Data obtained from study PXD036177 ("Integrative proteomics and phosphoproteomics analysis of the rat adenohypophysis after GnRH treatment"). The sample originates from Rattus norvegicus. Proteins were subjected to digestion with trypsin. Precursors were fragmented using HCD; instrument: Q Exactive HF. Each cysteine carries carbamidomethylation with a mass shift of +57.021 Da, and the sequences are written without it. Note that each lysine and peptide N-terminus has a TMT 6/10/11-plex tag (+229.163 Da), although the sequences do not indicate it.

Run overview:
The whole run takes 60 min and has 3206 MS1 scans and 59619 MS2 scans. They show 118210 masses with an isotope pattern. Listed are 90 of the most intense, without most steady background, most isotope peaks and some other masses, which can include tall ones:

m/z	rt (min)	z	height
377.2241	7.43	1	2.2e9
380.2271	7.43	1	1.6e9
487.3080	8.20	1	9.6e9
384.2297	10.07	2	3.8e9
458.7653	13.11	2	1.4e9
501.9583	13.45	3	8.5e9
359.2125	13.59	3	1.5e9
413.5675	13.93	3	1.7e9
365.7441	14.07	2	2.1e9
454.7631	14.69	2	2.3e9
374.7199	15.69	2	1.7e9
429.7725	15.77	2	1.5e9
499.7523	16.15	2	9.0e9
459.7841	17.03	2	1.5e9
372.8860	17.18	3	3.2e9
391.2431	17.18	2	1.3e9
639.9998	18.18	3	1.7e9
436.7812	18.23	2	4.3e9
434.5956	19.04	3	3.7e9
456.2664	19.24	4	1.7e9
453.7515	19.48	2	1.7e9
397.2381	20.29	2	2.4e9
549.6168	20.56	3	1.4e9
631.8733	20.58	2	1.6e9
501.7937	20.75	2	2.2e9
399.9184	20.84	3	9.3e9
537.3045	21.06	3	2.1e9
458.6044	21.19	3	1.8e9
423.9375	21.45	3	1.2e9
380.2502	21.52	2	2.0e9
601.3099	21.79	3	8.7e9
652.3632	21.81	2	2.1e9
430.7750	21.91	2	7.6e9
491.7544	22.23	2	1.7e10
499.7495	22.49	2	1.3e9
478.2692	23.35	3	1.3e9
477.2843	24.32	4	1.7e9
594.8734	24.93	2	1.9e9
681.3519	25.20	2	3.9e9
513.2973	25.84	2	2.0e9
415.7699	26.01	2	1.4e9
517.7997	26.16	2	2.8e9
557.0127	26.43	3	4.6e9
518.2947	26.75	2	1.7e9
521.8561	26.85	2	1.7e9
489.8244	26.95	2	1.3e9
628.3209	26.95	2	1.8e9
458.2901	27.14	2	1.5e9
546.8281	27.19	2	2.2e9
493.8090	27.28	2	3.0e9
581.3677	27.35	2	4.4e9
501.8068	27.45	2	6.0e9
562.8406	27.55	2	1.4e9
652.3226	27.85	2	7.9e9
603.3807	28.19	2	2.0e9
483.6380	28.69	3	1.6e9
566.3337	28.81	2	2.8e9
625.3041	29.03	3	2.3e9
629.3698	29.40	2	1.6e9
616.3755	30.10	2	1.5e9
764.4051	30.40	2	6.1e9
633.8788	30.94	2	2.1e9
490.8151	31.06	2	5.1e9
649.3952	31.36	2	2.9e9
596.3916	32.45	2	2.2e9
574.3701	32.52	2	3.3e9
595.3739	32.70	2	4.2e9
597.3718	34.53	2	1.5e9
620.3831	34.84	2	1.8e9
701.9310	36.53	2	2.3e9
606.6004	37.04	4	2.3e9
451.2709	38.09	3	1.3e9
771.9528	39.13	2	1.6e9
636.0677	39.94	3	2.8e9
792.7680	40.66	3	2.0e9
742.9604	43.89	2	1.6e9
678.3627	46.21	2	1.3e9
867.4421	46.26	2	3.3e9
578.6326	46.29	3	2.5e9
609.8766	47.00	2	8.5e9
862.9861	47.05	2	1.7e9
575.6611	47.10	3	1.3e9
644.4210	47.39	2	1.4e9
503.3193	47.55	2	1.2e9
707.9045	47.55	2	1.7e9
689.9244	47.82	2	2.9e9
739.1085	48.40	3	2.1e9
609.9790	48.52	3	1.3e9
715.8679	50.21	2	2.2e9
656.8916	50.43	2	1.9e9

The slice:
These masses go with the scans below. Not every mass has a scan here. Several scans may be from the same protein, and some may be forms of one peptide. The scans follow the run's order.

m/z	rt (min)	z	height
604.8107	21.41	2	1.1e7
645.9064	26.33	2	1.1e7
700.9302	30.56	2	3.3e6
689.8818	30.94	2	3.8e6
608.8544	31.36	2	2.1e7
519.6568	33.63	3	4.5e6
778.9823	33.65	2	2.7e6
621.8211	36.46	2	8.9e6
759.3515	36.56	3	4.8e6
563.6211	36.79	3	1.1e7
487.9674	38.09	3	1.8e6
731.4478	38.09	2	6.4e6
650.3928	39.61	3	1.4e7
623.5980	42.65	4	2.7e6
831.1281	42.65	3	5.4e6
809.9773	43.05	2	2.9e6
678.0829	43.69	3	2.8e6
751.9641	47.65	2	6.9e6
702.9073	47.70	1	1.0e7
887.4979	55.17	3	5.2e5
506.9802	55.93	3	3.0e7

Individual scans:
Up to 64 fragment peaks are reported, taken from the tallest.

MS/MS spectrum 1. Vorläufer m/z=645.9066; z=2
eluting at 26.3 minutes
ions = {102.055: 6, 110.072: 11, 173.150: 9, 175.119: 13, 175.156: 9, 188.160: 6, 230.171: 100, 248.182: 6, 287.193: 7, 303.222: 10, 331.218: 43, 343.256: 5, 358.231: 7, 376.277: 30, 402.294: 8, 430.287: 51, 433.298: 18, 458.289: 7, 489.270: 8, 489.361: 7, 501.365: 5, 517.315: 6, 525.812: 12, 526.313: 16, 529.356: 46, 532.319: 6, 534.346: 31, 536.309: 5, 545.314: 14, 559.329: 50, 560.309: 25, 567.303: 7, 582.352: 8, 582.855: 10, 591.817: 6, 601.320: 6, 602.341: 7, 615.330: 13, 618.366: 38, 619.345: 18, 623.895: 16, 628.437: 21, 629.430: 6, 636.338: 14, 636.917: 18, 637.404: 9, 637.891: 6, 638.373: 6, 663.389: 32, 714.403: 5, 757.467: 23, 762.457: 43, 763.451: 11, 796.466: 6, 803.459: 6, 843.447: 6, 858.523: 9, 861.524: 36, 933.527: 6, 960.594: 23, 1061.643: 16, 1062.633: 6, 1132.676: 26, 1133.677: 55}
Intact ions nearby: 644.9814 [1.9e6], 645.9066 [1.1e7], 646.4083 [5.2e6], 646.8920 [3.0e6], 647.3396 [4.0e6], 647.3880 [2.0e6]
ID: TVVVETGK
Assignment confidence: 99%
Peak labels: 102.06 = immonium E, 230.17 = tag ion, 303.22 = a1, 331.22 = b1, 376.28 = y1, 402.29 = a2, 430.29 = b2, 433.30 = y2, 501.37 = a3, 517.32 = y3-NH3, 529.36 = b3, 534.35 = y3, 663.39 = y4, 757.47 = b5, 762.46 = y5, 858.52 = b6, 861.52 = y6, 960.59 = y7

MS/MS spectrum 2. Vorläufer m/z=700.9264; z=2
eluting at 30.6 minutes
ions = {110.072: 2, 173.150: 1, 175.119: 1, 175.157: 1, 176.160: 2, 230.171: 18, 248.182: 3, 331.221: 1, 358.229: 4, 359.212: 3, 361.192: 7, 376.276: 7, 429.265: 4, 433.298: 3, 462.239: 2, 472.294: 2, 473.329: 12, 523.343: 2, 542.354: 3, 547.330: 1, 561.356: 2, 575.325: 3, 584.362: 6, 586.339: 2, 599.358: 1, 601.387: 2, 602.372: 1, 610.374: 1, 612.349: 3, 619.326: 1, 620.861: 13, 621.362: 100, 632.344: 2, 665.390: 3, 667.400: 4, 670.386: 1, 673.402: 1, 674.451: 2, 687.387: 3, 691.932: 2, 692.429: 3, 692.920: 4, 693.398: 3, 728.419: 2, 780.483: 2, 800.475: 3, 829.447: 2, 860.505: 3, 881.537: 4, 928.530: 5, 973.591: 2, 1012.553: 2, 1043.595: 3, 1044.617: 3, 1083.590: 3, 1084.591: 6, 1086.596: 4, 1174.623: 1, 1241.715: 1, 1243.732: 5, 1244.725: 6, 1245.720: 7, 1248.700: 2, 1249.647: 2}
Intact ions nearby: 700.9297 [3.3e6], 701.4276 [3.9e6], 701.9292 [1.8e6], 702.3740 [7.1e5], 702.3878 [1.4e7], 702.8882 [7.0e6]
ID: ELNTLQPK
Assignment confidence: 90%
Peak labels: 230.17 = tag ion, 331.22 = a1, 359.21 = b1, 376.28 = y1, 472.29 = b2, 473.33 = y2, 584.36 = y3-NH3, 586.34 = b3, 601.39 = y3, 687.39 = b4, 800.48 = b5, 928.53 = b6

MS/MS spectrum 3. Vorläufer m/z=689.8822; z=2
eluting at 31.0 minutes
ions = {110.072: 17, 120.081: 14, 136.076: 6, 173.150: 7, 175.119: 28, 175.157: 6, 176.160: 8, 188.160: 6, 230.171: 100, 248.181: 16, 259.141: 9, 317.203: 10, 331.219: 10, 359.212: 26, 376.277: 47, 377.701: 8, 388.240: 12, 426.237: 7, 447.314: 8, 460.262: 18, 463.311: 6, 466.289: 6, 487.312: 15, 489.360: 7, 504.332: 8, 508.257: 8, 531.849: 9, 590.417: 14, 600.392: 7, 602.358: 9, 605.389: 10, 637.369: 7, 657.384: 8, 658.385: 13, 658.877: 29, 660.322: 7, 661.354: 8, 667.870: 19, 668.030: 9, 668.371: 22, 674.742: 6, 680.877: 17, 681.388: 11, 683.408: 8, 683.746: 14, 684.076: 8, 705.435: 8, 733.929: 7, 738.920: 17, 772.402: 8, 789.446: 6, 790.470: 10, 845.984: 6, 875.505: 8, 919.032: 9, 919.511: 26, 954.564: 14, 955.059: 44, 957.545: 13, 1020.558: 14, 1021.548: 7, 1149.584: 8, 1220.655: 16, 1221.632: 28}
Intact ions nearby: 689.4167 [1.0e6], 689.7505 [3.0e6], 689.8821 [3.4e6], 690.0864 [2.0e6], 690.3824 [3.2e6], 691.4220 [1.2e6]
ID: ETPQSLAFTR
Assignment confidence: 90%
Peak labels: 120.08 = immonium F, 175.12 = y1, 230.17 = tag ion, 259.14 = y2-NH3, 331.22 = a1, 359.21 = b1, 460.26 = b2, 680.88 = prec-H2O++, 772.40 = b5, 919.51 = y8, 1020.56 = y9

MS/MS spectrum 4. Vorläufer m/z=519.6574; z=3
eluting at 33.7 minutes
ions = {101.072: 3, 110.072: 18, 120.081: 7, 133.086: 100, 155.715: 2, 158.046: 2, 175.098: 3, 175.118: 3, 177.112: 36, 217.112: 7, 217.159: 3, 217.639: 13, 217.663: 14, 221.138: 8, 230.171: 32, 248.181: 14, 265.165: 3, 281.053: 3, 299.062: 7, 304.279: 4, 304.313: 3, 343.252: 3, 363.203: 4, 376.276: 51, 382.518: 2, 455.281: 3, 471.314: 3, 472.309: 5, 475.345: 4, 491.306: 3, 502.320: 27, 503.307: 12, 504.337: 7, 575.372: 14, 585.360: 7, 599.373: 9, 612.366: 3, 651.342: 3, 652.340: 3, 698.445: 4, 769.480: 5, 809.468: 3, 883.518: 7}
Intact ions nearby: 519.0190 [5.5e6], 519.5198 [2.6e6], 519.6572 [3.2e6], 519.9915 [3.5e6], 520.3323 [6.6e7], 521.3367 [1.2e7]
ID: IQQVANVAQK
Assignment confidence: 99%
Peak labels: 101.07 = immonium Q, 230.17 = tag ion, 343.25 = b1, 376.28 = y1, 471.31 = b2, 504.34 = y2, 575.37 = y3, 599.37 = b3, 698.45 = b4, 769.48 = b5, 883.52 = b6

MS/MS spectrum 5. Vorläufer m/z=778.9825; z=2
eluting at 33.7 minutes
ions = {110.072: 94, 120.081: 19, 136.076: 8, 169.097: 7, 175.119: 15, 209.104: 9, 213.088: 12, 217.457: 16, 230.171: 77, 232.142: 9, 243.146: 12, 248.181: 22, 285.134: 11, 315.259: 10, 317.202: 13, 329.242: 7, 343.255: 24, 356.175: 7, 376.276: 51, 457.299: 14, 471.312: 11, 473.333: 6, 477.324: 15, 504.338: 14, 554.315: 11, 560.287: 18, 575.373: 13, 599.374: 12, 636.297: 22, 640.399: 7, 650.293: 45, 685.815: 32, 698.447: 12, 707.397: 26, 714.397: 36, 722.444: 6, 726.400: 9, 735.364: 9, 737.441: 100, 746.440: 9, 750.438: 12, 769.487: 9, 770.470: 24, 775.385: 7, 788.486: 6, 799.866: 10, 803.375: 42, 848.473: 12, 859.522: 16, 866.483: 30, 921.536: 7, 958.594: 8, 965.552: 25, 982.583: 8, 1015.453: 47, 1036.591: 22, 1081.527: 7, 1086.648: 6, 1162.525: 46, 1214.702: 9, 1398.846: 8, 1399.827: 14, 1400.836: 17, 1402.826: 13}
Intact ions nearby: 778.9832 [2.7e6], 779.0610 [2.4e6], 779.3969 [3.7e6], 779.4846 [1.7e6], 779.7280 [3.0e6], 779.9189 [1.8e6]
The same neutral mass as scan 4, in a different charge state and at about the same time. Shared peaks include scan 4's b1, b2, b3, b4, b5, y1, y2 and y3.
ID: IQQVANVAQK
Assignment confidence: 99%
Peak labels: 230.17 = tag ion, 315.26 = a1, 343.26 = b1, 376.28 = y1, 471.31 = b2, 504.34 = y2, 575.37 = y3, 599.37 = b3, 698.45 = b4, 769.49 = b5, 770.47 = prec-NH3++, 788.49 = y5, 859.52 = y6, 866.48 = b6-NH3, 958.59 = y7, 965.55 = b7-NH3, 982.58 = b7, 1036.59 = b8-NH3, 1086.65 = y8, 1214.70 = y9

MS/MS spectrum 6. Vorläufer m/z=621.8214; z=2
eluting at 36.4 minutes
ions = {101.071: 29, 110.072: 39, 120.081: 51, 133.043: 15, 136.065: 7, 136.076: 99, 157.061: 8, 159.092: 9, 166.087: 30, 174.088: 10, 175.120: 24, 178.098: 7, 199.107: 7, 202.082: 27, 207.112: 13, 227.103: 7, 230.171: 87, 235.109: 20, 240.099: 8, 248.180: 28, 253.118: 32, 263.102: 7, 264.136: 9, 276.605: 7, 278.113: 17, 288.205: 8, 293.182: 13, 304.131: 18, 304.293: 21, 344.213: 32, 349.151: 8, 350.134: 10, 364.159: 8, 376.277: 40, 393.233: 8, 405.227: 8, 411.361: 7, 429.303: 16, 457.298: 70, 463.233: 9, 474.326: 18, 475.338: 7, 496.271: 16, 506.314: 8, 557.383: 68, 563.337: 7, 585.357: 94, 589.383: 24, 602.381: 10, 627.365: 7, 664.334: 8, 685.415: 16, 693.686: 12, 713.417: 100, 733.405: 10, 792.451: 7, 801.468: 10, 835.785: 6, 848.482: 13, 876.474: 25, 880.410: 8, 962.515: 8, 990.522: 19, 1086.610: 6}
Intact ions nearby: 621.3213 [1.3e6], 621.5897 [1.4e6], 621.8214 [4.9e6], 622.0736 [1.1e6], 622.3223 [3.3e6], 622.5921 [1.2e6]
ID: NIQQYNSF
Assignment confidence: 99%
Peak labels: 101.07 = immonium Q, 120.08 = immonium F, 136.08 = immonium Y, 166.09 = y1, 174.09 = internal-NS-CO, 202.08 = internal-NS, 230.17 = tag ion, 235.11 = y2-H2O, 253.12 = y2, 278.11 = internal-YN, 344.21 = b1, 349.15 = y3-H2O, 350.13 = y3-NH3, 429.30 = a2, 457.30 = b2, 585.36 = b3, 713.42 = b4, 848.48 = a5, 876.47 = b5, 990.52 = b6

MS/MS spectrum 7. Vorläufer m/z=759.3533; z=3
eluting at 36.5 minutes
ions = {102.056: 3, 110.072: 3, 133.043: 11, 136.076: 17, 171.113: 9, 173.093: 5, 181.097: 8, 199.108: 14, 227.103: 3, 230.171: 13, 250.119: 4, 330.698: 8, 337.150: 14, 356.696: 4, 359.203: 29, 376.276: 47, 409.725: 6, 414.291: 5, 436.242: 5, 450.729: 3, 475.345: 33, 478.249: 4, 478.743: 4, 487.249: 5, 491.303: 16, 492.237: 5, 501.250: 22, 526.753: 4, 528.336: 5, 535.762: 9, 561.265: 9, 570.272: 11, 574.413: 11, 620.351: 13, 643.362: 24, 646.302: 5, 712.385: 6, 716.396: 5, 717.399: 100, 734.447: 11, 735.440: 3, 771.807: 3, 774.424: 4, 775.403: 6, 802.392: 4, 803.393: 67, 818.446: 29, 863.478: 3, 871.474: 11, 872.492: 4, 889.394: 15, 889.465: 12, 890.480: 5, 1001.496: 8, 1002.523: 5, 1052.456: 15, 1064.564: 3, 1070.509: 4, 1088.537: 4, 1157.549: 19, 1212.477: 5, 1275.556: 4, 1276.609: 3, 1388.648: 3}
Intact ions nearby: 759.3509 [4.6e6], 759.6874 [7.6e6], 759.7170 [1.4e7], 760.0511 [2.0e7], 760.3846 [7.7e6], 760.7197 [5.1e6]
ID: DWDNEYCSNECVVK
Assignment confidence: 99%
Peak labels: 102.06 = immonium E, 133.04 = immonium C(cam), 136.08 = immonium Y, 230.17 = tag ion, 376.28 = y1, 475.35 = y2, 574.41 = y3, 646.30 = b3, 734.45 = y4, 863.48 = y5, 889.39 = b5, 1052.46 = b6, 1064.56 = y7, 1212.48 = b7

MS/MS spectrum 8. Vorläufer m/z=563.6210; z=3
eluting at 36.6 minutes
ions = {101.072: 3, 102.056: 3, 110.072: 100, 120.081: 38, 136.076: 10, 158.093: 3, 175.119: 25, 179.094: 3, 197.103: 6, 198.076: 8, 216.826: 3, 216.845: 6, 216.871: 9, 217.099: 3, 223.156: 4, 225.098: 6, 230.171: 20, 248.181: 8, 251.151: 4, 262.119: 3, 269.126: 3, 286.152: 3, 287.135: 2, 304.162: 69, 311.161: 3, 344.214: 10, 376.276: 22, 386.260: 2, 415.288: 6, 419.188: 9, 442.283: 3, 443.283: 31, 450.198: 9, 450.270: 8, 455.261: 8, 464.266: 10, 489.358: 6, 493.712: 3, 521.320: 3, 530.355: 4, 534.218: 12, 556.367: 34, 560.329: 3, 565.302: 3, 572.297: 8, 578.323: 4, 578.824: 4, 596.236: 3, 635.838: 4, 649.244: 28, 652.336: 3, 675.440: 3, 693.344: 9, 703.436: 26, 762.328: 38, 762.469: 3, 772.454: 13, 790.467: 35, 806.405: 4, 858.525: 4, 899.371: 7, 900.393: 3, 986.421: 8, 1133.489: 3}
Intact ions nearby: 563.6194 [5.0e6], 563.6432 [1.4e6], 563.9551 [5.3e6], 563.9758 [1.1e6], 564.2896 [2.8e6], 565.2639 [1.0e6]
ID: NVLFSHLDDN[Deamidated]ER
Assignment confidence: 99%
Peak labels: 102.06 = immonium E, 110.07 = immonium H, 120.08 = immonium F, 158.09 = y1-NH3, 175.12 = y1, 197.10 = internal-SH-CO, 223.16 = internal-HL-CO, 225.10 = internal-SH, 230.17 = tag ion, 251.15 = internal-HL, 286.15 = y2-H2O, 287.14 = y2-NH3, 304.16 = y2, 344.21 = b1, 415.29 = a2, 419.19 = y3, 443.28 = b2, 450.20 = y7++, 455.26 = b6-H2O++, 464.27 = b6++, 493.71 = y8++, 534.22 = y4, 556.37 = b3, 578.32 = b8++, 578.82 = b8++ isotope, 635.84 = b9++, 649.24 = y5, 675.44 = a4, 693.34 = b10++, 703.44 = b4, 762.33 = y6, 762.47 = a5, 772.45 = b5-H2O, 790.47 = b5, 986.42 = y8, 1133.49 = y9

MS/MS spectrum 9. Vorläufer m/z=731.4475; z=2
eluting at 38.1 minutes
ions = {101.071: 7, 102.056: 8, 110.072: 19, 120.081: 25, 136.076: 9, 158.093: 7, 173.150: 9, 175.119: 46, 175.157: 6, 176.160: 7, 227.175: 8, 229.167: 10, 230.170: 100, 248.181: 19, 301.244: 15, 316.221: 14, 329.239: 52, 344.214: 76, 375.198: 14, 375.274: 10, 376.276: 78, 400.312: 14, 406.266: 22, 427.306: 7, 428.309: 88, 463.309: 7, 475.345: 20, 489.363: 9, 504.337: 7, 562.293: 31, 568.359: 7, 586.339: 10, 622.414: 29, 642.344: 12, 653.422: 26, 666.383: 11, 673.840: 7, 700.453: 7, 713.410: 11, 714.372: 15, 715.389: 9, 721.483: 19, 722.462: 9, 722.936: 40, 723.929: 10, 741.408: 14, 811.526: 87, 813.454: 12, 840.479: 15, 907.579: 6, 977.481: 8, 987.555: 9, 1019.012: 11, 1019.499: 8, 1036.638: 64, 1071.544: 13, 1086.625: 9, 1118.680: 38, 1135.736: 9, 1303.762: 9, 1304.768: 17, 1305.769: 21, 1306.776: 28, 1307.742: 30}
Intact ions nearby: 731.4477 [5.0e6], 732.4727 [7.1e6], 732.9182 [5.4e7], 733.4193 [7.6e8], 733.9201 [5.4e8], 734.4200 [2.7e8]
ID: NPNSVVFVK
Assignment confidence: 99%
Peak labels: 120.08 = immonium F, 230.17 = tag ion, 316.22 = a1, 344.21 = b1, 376.28 = y1, 475.35 = y2, 622.41 = y3, 642.34 = b4, 721.48 = y4, 722.94 = prec-NH3++, 741.41 = b5, 840.48 = b6, 907.58 = y6, 987.56 = b7, 1086.63 = b8, 1118.68 = y8

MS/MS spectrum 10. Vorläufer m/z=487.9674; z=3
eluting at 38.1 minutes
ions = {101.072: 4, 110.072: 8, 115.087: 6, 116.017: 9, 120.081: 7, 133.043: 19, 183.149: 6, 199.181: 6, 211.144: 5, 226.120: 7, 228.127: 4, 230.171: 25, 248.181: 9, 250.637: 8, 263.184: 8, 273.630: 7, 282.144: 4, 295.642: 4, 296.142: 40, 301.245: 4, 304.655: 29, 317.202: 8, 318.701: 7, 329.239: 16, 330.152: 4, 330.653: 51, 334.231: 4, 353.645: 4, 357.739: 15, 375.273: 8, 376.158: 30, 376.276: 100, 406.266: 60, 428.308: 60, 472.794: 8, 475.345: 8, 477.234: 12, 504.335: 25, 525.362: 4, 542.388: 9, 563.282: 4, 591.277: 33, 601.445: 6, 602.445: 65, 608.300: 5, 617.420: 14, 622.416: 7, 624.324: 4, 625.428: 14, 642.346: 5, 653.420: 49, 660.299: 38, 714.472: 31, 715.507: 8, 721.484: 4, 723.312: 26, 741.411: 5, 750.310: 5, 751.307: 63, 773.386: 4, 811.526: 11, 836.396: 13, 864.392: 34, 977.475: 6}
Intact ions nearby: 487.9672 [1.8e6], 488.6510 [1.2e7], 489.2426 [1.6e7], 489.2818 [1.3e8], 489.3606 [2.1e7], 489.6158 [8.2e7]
Same neutral mass as scan 9, in a different charge state and at about the same time. Shared peaks include scan 9's b4, b5, y1, y2, y3 and y4.
ID: NPNSVVFVK
Assignment confidence: 90%
Peak labels: 120.08 = immonium F, 230.17 = tag ion, 376.28 = y1, 475.35 = y2, 622.42 = y3, 624.32 = b4-H2O, 642.35 = b4, 721.48 = y4, 741.41 = b5

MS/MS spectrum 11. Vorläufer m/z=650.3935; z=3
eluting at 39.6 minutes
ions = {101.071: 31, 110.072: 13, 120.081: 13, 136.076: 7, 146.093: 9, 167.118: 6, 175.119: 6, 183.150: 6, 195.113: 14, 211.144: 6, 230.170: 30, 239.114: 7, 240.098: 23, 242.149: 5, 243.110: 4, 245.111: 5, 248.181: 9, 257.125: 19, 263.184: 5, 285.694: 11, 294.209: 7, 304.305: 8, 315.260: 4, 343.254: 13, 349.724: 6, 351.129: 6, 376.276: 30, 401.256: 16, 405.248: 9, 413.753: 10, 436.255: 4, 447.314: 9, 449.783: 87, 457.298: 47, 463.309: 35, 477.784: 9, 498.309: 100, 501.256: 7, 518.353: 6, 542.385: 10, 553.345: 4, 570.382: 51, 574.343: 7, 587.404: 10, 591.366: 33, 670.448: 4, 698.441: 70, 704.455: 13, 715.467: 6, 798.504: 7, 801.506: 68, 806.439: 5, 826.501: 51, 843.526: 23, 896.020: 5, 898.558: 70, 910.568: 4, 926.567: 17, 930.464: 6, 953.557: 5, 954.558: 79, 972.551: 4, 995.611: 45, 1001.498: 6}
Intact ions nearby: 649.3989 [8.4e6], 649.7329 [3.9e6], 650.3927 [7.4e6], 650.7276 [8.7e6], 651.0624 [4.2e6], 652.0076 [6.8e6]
ID: INLQQQPPPLQSK
Assignment confidence: 99%
Peak labels: 101.07 = immonium Q, 167.12 = internal-PP-CO, 183.15 = internal-PL-CO, 195.11 = internal-PP, 211.14 = internal-PL, 230.17 = tag ion, 242.15 = internal-LQ, 257.13 = internal-QQ, 315.26 = a1, 343.25 = b1, 376.28 = y1, 401.26 = y5++, 405.25 = internal-PPPL, 436.26 = internal-PPLQ, 449.78 = y6++, 457.30 = b2, 463.31 = y2, 498.31 = y7++, 542.39 = a3, 570.38 = b3, 574.34 = y3-NH3, 591.37 = y3, 670.45 = a4, 698.44 = b4, 704.46 = y4, 798.50 = a5, 801.51 = y5, 826.50 = b5, 898.56 = y6, 926.57 = a6, 954.56 = b6, 995.61 = y7

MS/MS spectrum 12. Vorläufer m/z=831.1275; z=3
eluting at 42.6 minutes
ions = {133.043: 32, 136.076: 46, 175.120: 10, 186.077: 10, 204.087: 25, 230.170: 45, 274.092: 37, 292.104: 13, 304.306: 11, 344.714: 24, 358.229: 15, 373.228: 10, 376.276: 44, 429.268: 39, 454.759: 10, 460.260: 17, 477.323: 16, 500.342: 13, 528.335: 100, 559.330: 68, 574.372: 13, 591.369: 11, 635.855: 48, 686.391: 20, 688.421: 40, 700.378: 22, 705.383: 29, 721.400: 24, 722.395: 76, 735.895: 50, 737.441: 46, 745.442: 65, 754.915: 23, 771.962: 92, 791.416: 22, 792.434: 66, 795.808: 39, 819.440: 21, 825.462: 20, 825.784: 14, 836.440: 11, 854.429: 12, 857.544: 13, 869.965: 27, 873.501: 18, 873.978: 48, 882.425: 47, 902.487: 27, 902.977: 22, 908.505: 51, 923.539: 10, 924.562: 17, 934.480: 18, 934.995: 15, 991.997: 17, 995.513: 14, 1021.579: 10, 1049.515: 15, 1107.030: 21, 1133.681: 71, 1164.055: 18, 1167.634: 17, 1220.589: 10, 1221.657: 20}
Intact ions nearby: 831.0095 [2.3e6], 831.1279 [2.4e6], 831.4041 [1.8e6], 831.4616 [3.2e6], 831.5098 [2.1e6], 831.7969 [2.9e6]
ID: VFLRPSPEDEAIYGPNTK
Assignment confidence: 99%
Peak labels: 136.08 = immonium Y, 230.17 = tag ion, 344.71 = y4++, 373.23 = y5++, 376.28 = y1, 454.76 = y6++, 477.32 = y2, 591.37 = y3, 635.86 = b9++, 688.42 = y4, 700.38 = b10++, 735.90 = b11++, 745.44 = y5, 792.43 = b12++, 825.46 = prec-NH3+++, 873.98 = b13++, 902.49 = b14++, 908.51 = y6, 1021.58 = y7, 1221.66 = y9
Likely interfering peptide: ETVYCLNDDDETEVSKEDTIQGFR, 4+, precursor 831.15. Ions: 175.12 = y1, 460.26 = b2, 559.33 = b3, 721.40 = y6, 722.40 = b4, 882.43 = b5, 995.51 = b6

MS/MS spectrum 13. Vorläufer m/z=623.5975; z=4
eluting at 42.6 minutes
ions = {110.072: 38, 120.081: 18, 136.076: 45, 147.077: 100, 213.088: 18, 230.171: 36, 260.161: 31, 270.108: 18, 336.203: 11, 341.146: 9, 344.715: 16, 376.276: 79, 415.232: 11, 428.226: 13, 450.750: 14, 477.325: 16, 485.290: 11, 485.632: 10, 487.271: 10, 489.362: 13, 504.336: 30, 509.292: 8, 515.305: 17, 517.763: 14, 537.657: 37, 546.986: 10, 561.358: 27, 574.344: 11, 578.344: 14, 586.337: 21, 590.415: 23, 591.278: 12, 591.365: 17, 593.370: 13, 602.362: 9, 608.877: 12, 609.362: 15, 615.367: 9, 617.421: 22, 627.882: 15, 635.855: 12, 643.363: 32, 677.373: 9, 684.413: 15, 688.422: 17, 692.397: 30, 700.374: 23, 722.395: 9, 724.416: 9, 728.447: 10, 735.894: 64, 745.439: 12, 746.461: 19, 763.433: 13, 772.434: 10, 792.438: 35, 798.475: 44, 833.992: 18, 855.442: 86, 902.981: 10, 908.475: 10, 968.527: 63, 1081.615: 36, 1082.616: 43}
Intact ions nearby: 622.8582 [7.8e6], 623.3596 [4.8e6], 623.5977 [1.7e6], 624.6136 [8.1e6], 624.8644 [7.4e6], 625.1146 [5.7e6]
The same neutral mass as scan 12, at another charge and at about the same time. Recurring here: that scan's b11++, b12++, y1, y2, y3, y4, y4++ and y5.
ID: VFLRPSPEDEAIYGPNTK
Assignment confidence: 99%
Peak labels: 120.08 = immonium F, 136.08 = immonium Y, 230.17 = tag ion, 336.20 = y4-NH3++, 344.72 = y4++, 376.28 = y1, 477.33 = y2, 574.34 = y3-NH3, 578.34 = b8++, 591.37 = y3, 635.86 = b9++, 688.42 = y4, 700.37 = b10++, 735.89 = b11++, 745.44 = y5, 792.44 = b12++

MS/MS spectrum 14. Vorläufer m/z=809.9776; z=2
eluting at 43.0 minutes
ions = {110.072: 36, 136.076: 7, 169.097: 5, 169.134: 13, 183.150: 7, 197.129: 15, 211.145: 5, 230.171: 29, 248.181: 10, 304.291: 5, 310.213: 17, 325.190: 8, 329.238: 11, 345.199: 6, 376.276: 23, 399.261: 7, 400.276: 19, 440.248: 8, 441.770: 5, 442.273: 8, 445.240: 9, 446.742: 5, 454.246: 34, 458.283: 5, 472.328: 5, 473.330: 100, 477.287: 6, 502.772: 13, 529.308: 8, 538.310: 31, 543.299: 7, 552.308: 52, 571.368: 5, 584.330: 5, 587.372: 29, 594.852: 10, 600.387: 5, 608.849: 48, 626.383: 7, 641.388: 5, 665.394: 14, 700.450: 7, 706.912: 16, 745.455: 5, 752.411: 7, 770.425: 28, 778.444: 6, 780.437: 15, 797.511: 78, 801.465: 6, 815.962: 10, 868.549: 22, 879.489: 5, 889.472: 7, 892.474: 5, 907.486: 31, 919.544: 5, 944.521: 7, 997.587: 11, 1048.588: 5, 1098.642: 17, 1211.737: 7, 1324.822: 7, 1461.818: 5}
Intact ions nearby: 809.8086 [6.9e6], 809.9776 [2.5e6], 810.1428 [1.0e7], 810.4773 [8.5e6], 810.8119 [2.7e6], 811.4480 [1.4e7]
ID: DLIESLNQTK
Assignment confidence: 90%
Peak labels: 230.17 = tag ion, 345.20 = b1, 376.28 = y1, 458.28 = b2, 571.37 = b3, 587.37 = y3-H2O, 801.47 = prec-NH3++, 919.54 = y6, 1048.59 = y7

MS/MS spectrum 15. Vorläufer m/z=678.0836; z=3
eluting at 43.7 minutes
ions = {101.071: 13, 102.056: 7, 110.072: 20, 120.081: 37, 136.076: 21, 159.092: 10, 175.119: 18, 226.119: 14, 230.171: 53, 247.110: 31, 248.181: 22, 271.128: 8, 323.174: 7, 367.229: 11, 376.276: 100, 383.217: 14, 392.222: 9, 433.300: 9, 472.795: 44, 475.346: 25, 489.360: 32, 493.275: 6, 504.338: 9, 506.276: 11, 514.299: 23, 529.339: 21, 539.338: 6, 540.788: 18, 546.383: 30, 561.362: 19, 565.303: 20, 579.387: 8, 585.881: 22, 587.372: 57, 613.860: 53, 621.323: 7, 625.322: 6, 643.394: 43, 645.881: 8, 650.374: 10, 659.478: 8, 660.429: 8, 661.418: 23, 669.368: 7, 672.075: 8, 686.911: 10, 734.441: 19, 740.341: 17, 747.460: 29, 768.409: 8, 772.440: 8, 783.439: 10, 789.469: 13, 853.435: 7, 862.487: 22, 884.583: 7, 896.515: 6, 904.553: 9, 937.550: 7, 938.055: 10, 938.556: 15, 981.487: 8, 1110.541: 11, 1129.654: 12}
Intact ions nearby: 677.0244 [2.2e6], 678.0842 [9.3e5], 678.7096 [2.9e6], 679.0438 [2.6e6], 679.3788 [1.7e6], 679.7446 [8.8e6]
ID: KLEDLLN[Deamidated]SVGQK
Assignment confidence: 99%
Peak labels: 101.07 = immonium Q, 102.06 = immonium E, 230.17 = tag ion, 376.28 = y1, 472.80 = b4++, 504.34 = y2, 529.34 = b5++, 561.36 = y3, 585.88 = b6++, 643.39 = b7++, 660.43 = y4, 672.08 = prec-H2O+++, 686.91 = b8++, 747.46 = y5, 862.49 = y6

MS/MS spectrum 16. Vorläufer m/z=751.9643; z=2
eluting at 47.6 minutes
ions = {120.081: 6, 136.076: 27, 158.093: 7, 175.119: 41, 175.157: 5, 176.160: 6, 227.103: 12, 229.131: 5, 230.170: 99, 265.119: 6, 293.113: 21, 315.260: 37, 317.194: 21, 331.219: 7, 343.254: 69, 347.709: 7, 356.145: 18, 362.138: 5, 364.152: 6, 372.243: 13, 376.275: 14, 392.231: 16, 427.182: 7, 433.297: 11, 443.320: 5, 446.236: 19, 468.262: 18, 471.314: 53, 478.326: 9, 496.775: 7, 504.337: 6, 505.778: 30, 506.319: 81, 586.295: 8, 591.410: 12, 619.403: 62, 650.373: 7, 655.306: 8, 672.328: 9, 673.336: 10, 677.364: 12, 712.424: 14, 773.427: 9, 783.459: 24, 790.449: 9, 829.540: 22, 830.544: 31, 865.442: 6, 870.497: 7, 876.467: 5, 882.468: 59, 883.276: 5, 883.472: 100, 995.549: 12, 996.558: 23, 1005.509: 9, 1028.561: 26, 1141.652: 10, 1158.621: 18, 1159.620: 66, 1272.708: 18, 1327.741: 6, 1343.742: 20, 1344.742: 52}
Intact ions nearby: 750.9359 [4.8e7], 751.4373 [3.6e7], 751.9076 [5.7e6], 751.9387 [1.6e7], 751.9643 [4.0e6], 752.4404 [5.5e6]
ID: TVIDDLIQK
Assignment confidence: 65%
Peak labels: 230.17 = tag ion, 331.22 = b1, 376.28 = y1, 504.34 = y2, 773.43 = b5

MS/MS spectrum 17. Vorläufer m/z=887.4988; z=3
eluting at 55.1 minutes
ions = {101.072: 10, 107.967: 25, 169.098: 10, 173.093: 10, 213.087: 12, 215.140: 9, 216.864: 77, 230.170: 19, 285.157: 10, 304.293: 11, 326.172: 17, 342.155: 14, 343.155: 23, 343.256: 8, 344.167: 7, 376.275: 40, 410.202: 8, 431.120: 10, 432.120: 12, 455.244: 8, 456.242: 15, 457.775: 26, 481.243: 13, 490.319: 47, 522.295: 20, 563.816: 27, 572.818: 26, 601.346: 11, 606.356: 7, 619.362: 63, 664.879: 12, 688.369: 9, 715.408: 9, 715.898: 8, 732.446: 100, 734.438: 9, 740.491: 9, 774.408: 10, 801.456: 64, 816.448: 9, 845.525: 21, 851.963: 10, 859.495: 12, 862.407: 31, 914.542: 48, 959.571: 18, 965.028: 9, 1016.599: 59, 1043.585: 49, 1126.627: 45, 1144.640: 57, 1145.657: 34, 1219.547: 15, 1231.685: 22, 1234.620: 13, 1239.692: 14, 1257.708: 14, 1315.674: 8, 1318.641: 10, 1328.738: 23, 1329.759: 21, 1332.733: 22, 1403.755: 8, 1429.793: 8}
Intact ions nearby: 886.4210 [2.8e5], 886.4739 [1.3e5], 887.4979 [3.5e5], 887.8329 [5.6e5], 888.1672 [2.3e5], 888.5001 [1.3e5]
ID: LEESLLETLATSQGNILENK
Assignment confidence: 99%
Peak labels: 101.07 = immonium Q, 173.09 = internal-AT, 215.14 = internal-TL, 230.17 = tag ion, 285.16 = internal-GNI, 343.26 = b1, 376.28 = y1, 490.32 = y2, 563.82 = y8-H2O++, 572.82 = y8++, 601.35 = b3, 619.36 = y3, 688.37 = b4, 715.41 = y4-NH3, 732.45 = y4, 801.46 = b5, 845.53 = y5, 914.54 = b6, 959.57 = y6, 1016.60 = y7, 1043.59 = b7, 1126.63 = b8-H2O, 1144.64 = b8, 1231.69 = y9, 1239.69 = b9-H2O, 1257.71 = b9, 1328.74 = b10, 1332.73 = y10, 1403.76 = y11, 1429.79 = b11

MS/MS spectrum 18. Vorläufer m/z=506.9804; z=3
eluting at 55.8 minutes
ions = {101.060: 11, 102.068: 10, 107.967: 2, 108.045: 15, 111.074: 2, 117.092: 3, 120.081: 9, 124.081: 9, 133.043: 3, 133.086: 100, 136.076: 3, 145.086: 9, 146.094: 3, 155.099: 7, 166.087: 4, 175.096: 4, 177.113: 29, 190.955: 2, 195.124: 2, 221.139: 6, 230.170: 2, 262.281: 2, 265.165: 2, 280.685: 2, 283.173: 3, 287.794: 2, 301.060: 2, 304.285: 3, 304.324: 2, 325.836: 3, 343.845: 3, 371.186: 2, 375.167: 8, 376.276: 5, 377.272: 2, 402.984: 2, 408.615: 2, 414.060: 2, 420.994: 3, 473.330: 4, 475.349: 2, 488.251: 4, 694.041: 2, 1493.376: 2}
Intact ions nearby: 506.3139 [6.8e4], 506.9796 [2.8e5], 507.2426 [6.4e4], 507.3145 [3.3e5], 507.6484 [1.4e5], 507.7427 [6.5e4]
ID: not identified

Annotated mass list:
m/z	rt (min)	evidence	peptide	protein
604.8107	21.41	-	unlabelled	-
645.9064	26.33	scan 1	TVVVETGK	Tox4
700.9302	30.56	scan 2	ELNTLQPK	Dync2h1
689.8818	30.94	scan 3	ETPQSLAFTR	Tjp2
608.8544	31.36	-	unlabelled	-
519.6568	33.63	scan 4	IQQVANVAQK	Dync2h1
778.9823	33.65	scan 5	IQQVANVAQK	Dync2h1
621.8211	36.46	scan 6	NIQQYNSF	Prkar1a
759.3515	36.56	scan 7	DWDNEYCSNECVVK	Tox4
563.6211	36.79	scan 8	NVLFSHLDDN[Deamidated]ER	Prkar1a (or a close relative)
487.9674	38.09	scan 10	NPNSVVFVK	Tox4
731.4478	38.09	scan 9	NPNSVVFVK	Tox4
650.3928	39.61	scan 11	INLQQQPPPLQSK	Tox4
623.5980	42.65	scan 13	VFLRPSPEDEAIYGPNTK	Tjp2
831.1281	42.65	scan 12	VFLRPSPEDEAIYGPNTK	Tjp2
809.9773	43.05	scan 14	DLIESLNQTK	Dync2h1
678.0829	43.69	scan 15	KLEDLLN[Deamidated]SVGQK	Dync2h1
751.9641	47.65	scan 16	TVIDDLIQK (uncertain)	Dync2h1, if the peptide is right
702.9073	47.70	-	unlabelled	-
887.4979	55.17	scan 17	LEESLLETLATSQGNILENK	Dync2h1
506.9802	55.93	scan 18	unlabelled	-

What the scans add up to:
- Scans 1, 7, 9, 10 and 11: 4 peptides of TOX high mobility group box family member 4 (Tox4, A6KEH2). These scans cover residues 200-207, 480-492, 584-597 and 611-619 of its 619 residues.
- Scans 2, 4, 5, 14, 15 and 17: 5 peptides of Cytoplasmic dynein 2 heavy chain 1 (Dync2h1, Q9JJ79). These scans cover residues 600-609, 3128-3139, 3435-3464 and 3794-3801 of its 4306 residues. Scan 16 may belong here too.
- Scans 3, 12 and 13: 2 peptides of Tight junction protein 2 (Tjp2, A0ABK0LFN1). These scans cover residues 542-559 and 666-675 of its 1234 residues.
- Scans 6 and 8: 2 peptides of cAMP-dependent protein kinase type I-alpha regulatory subunit (Prkar1a, P09456). These scans cover residues 135-146 and 369-376 of its 381 residues. 1 of the peptides could also come from a close relative.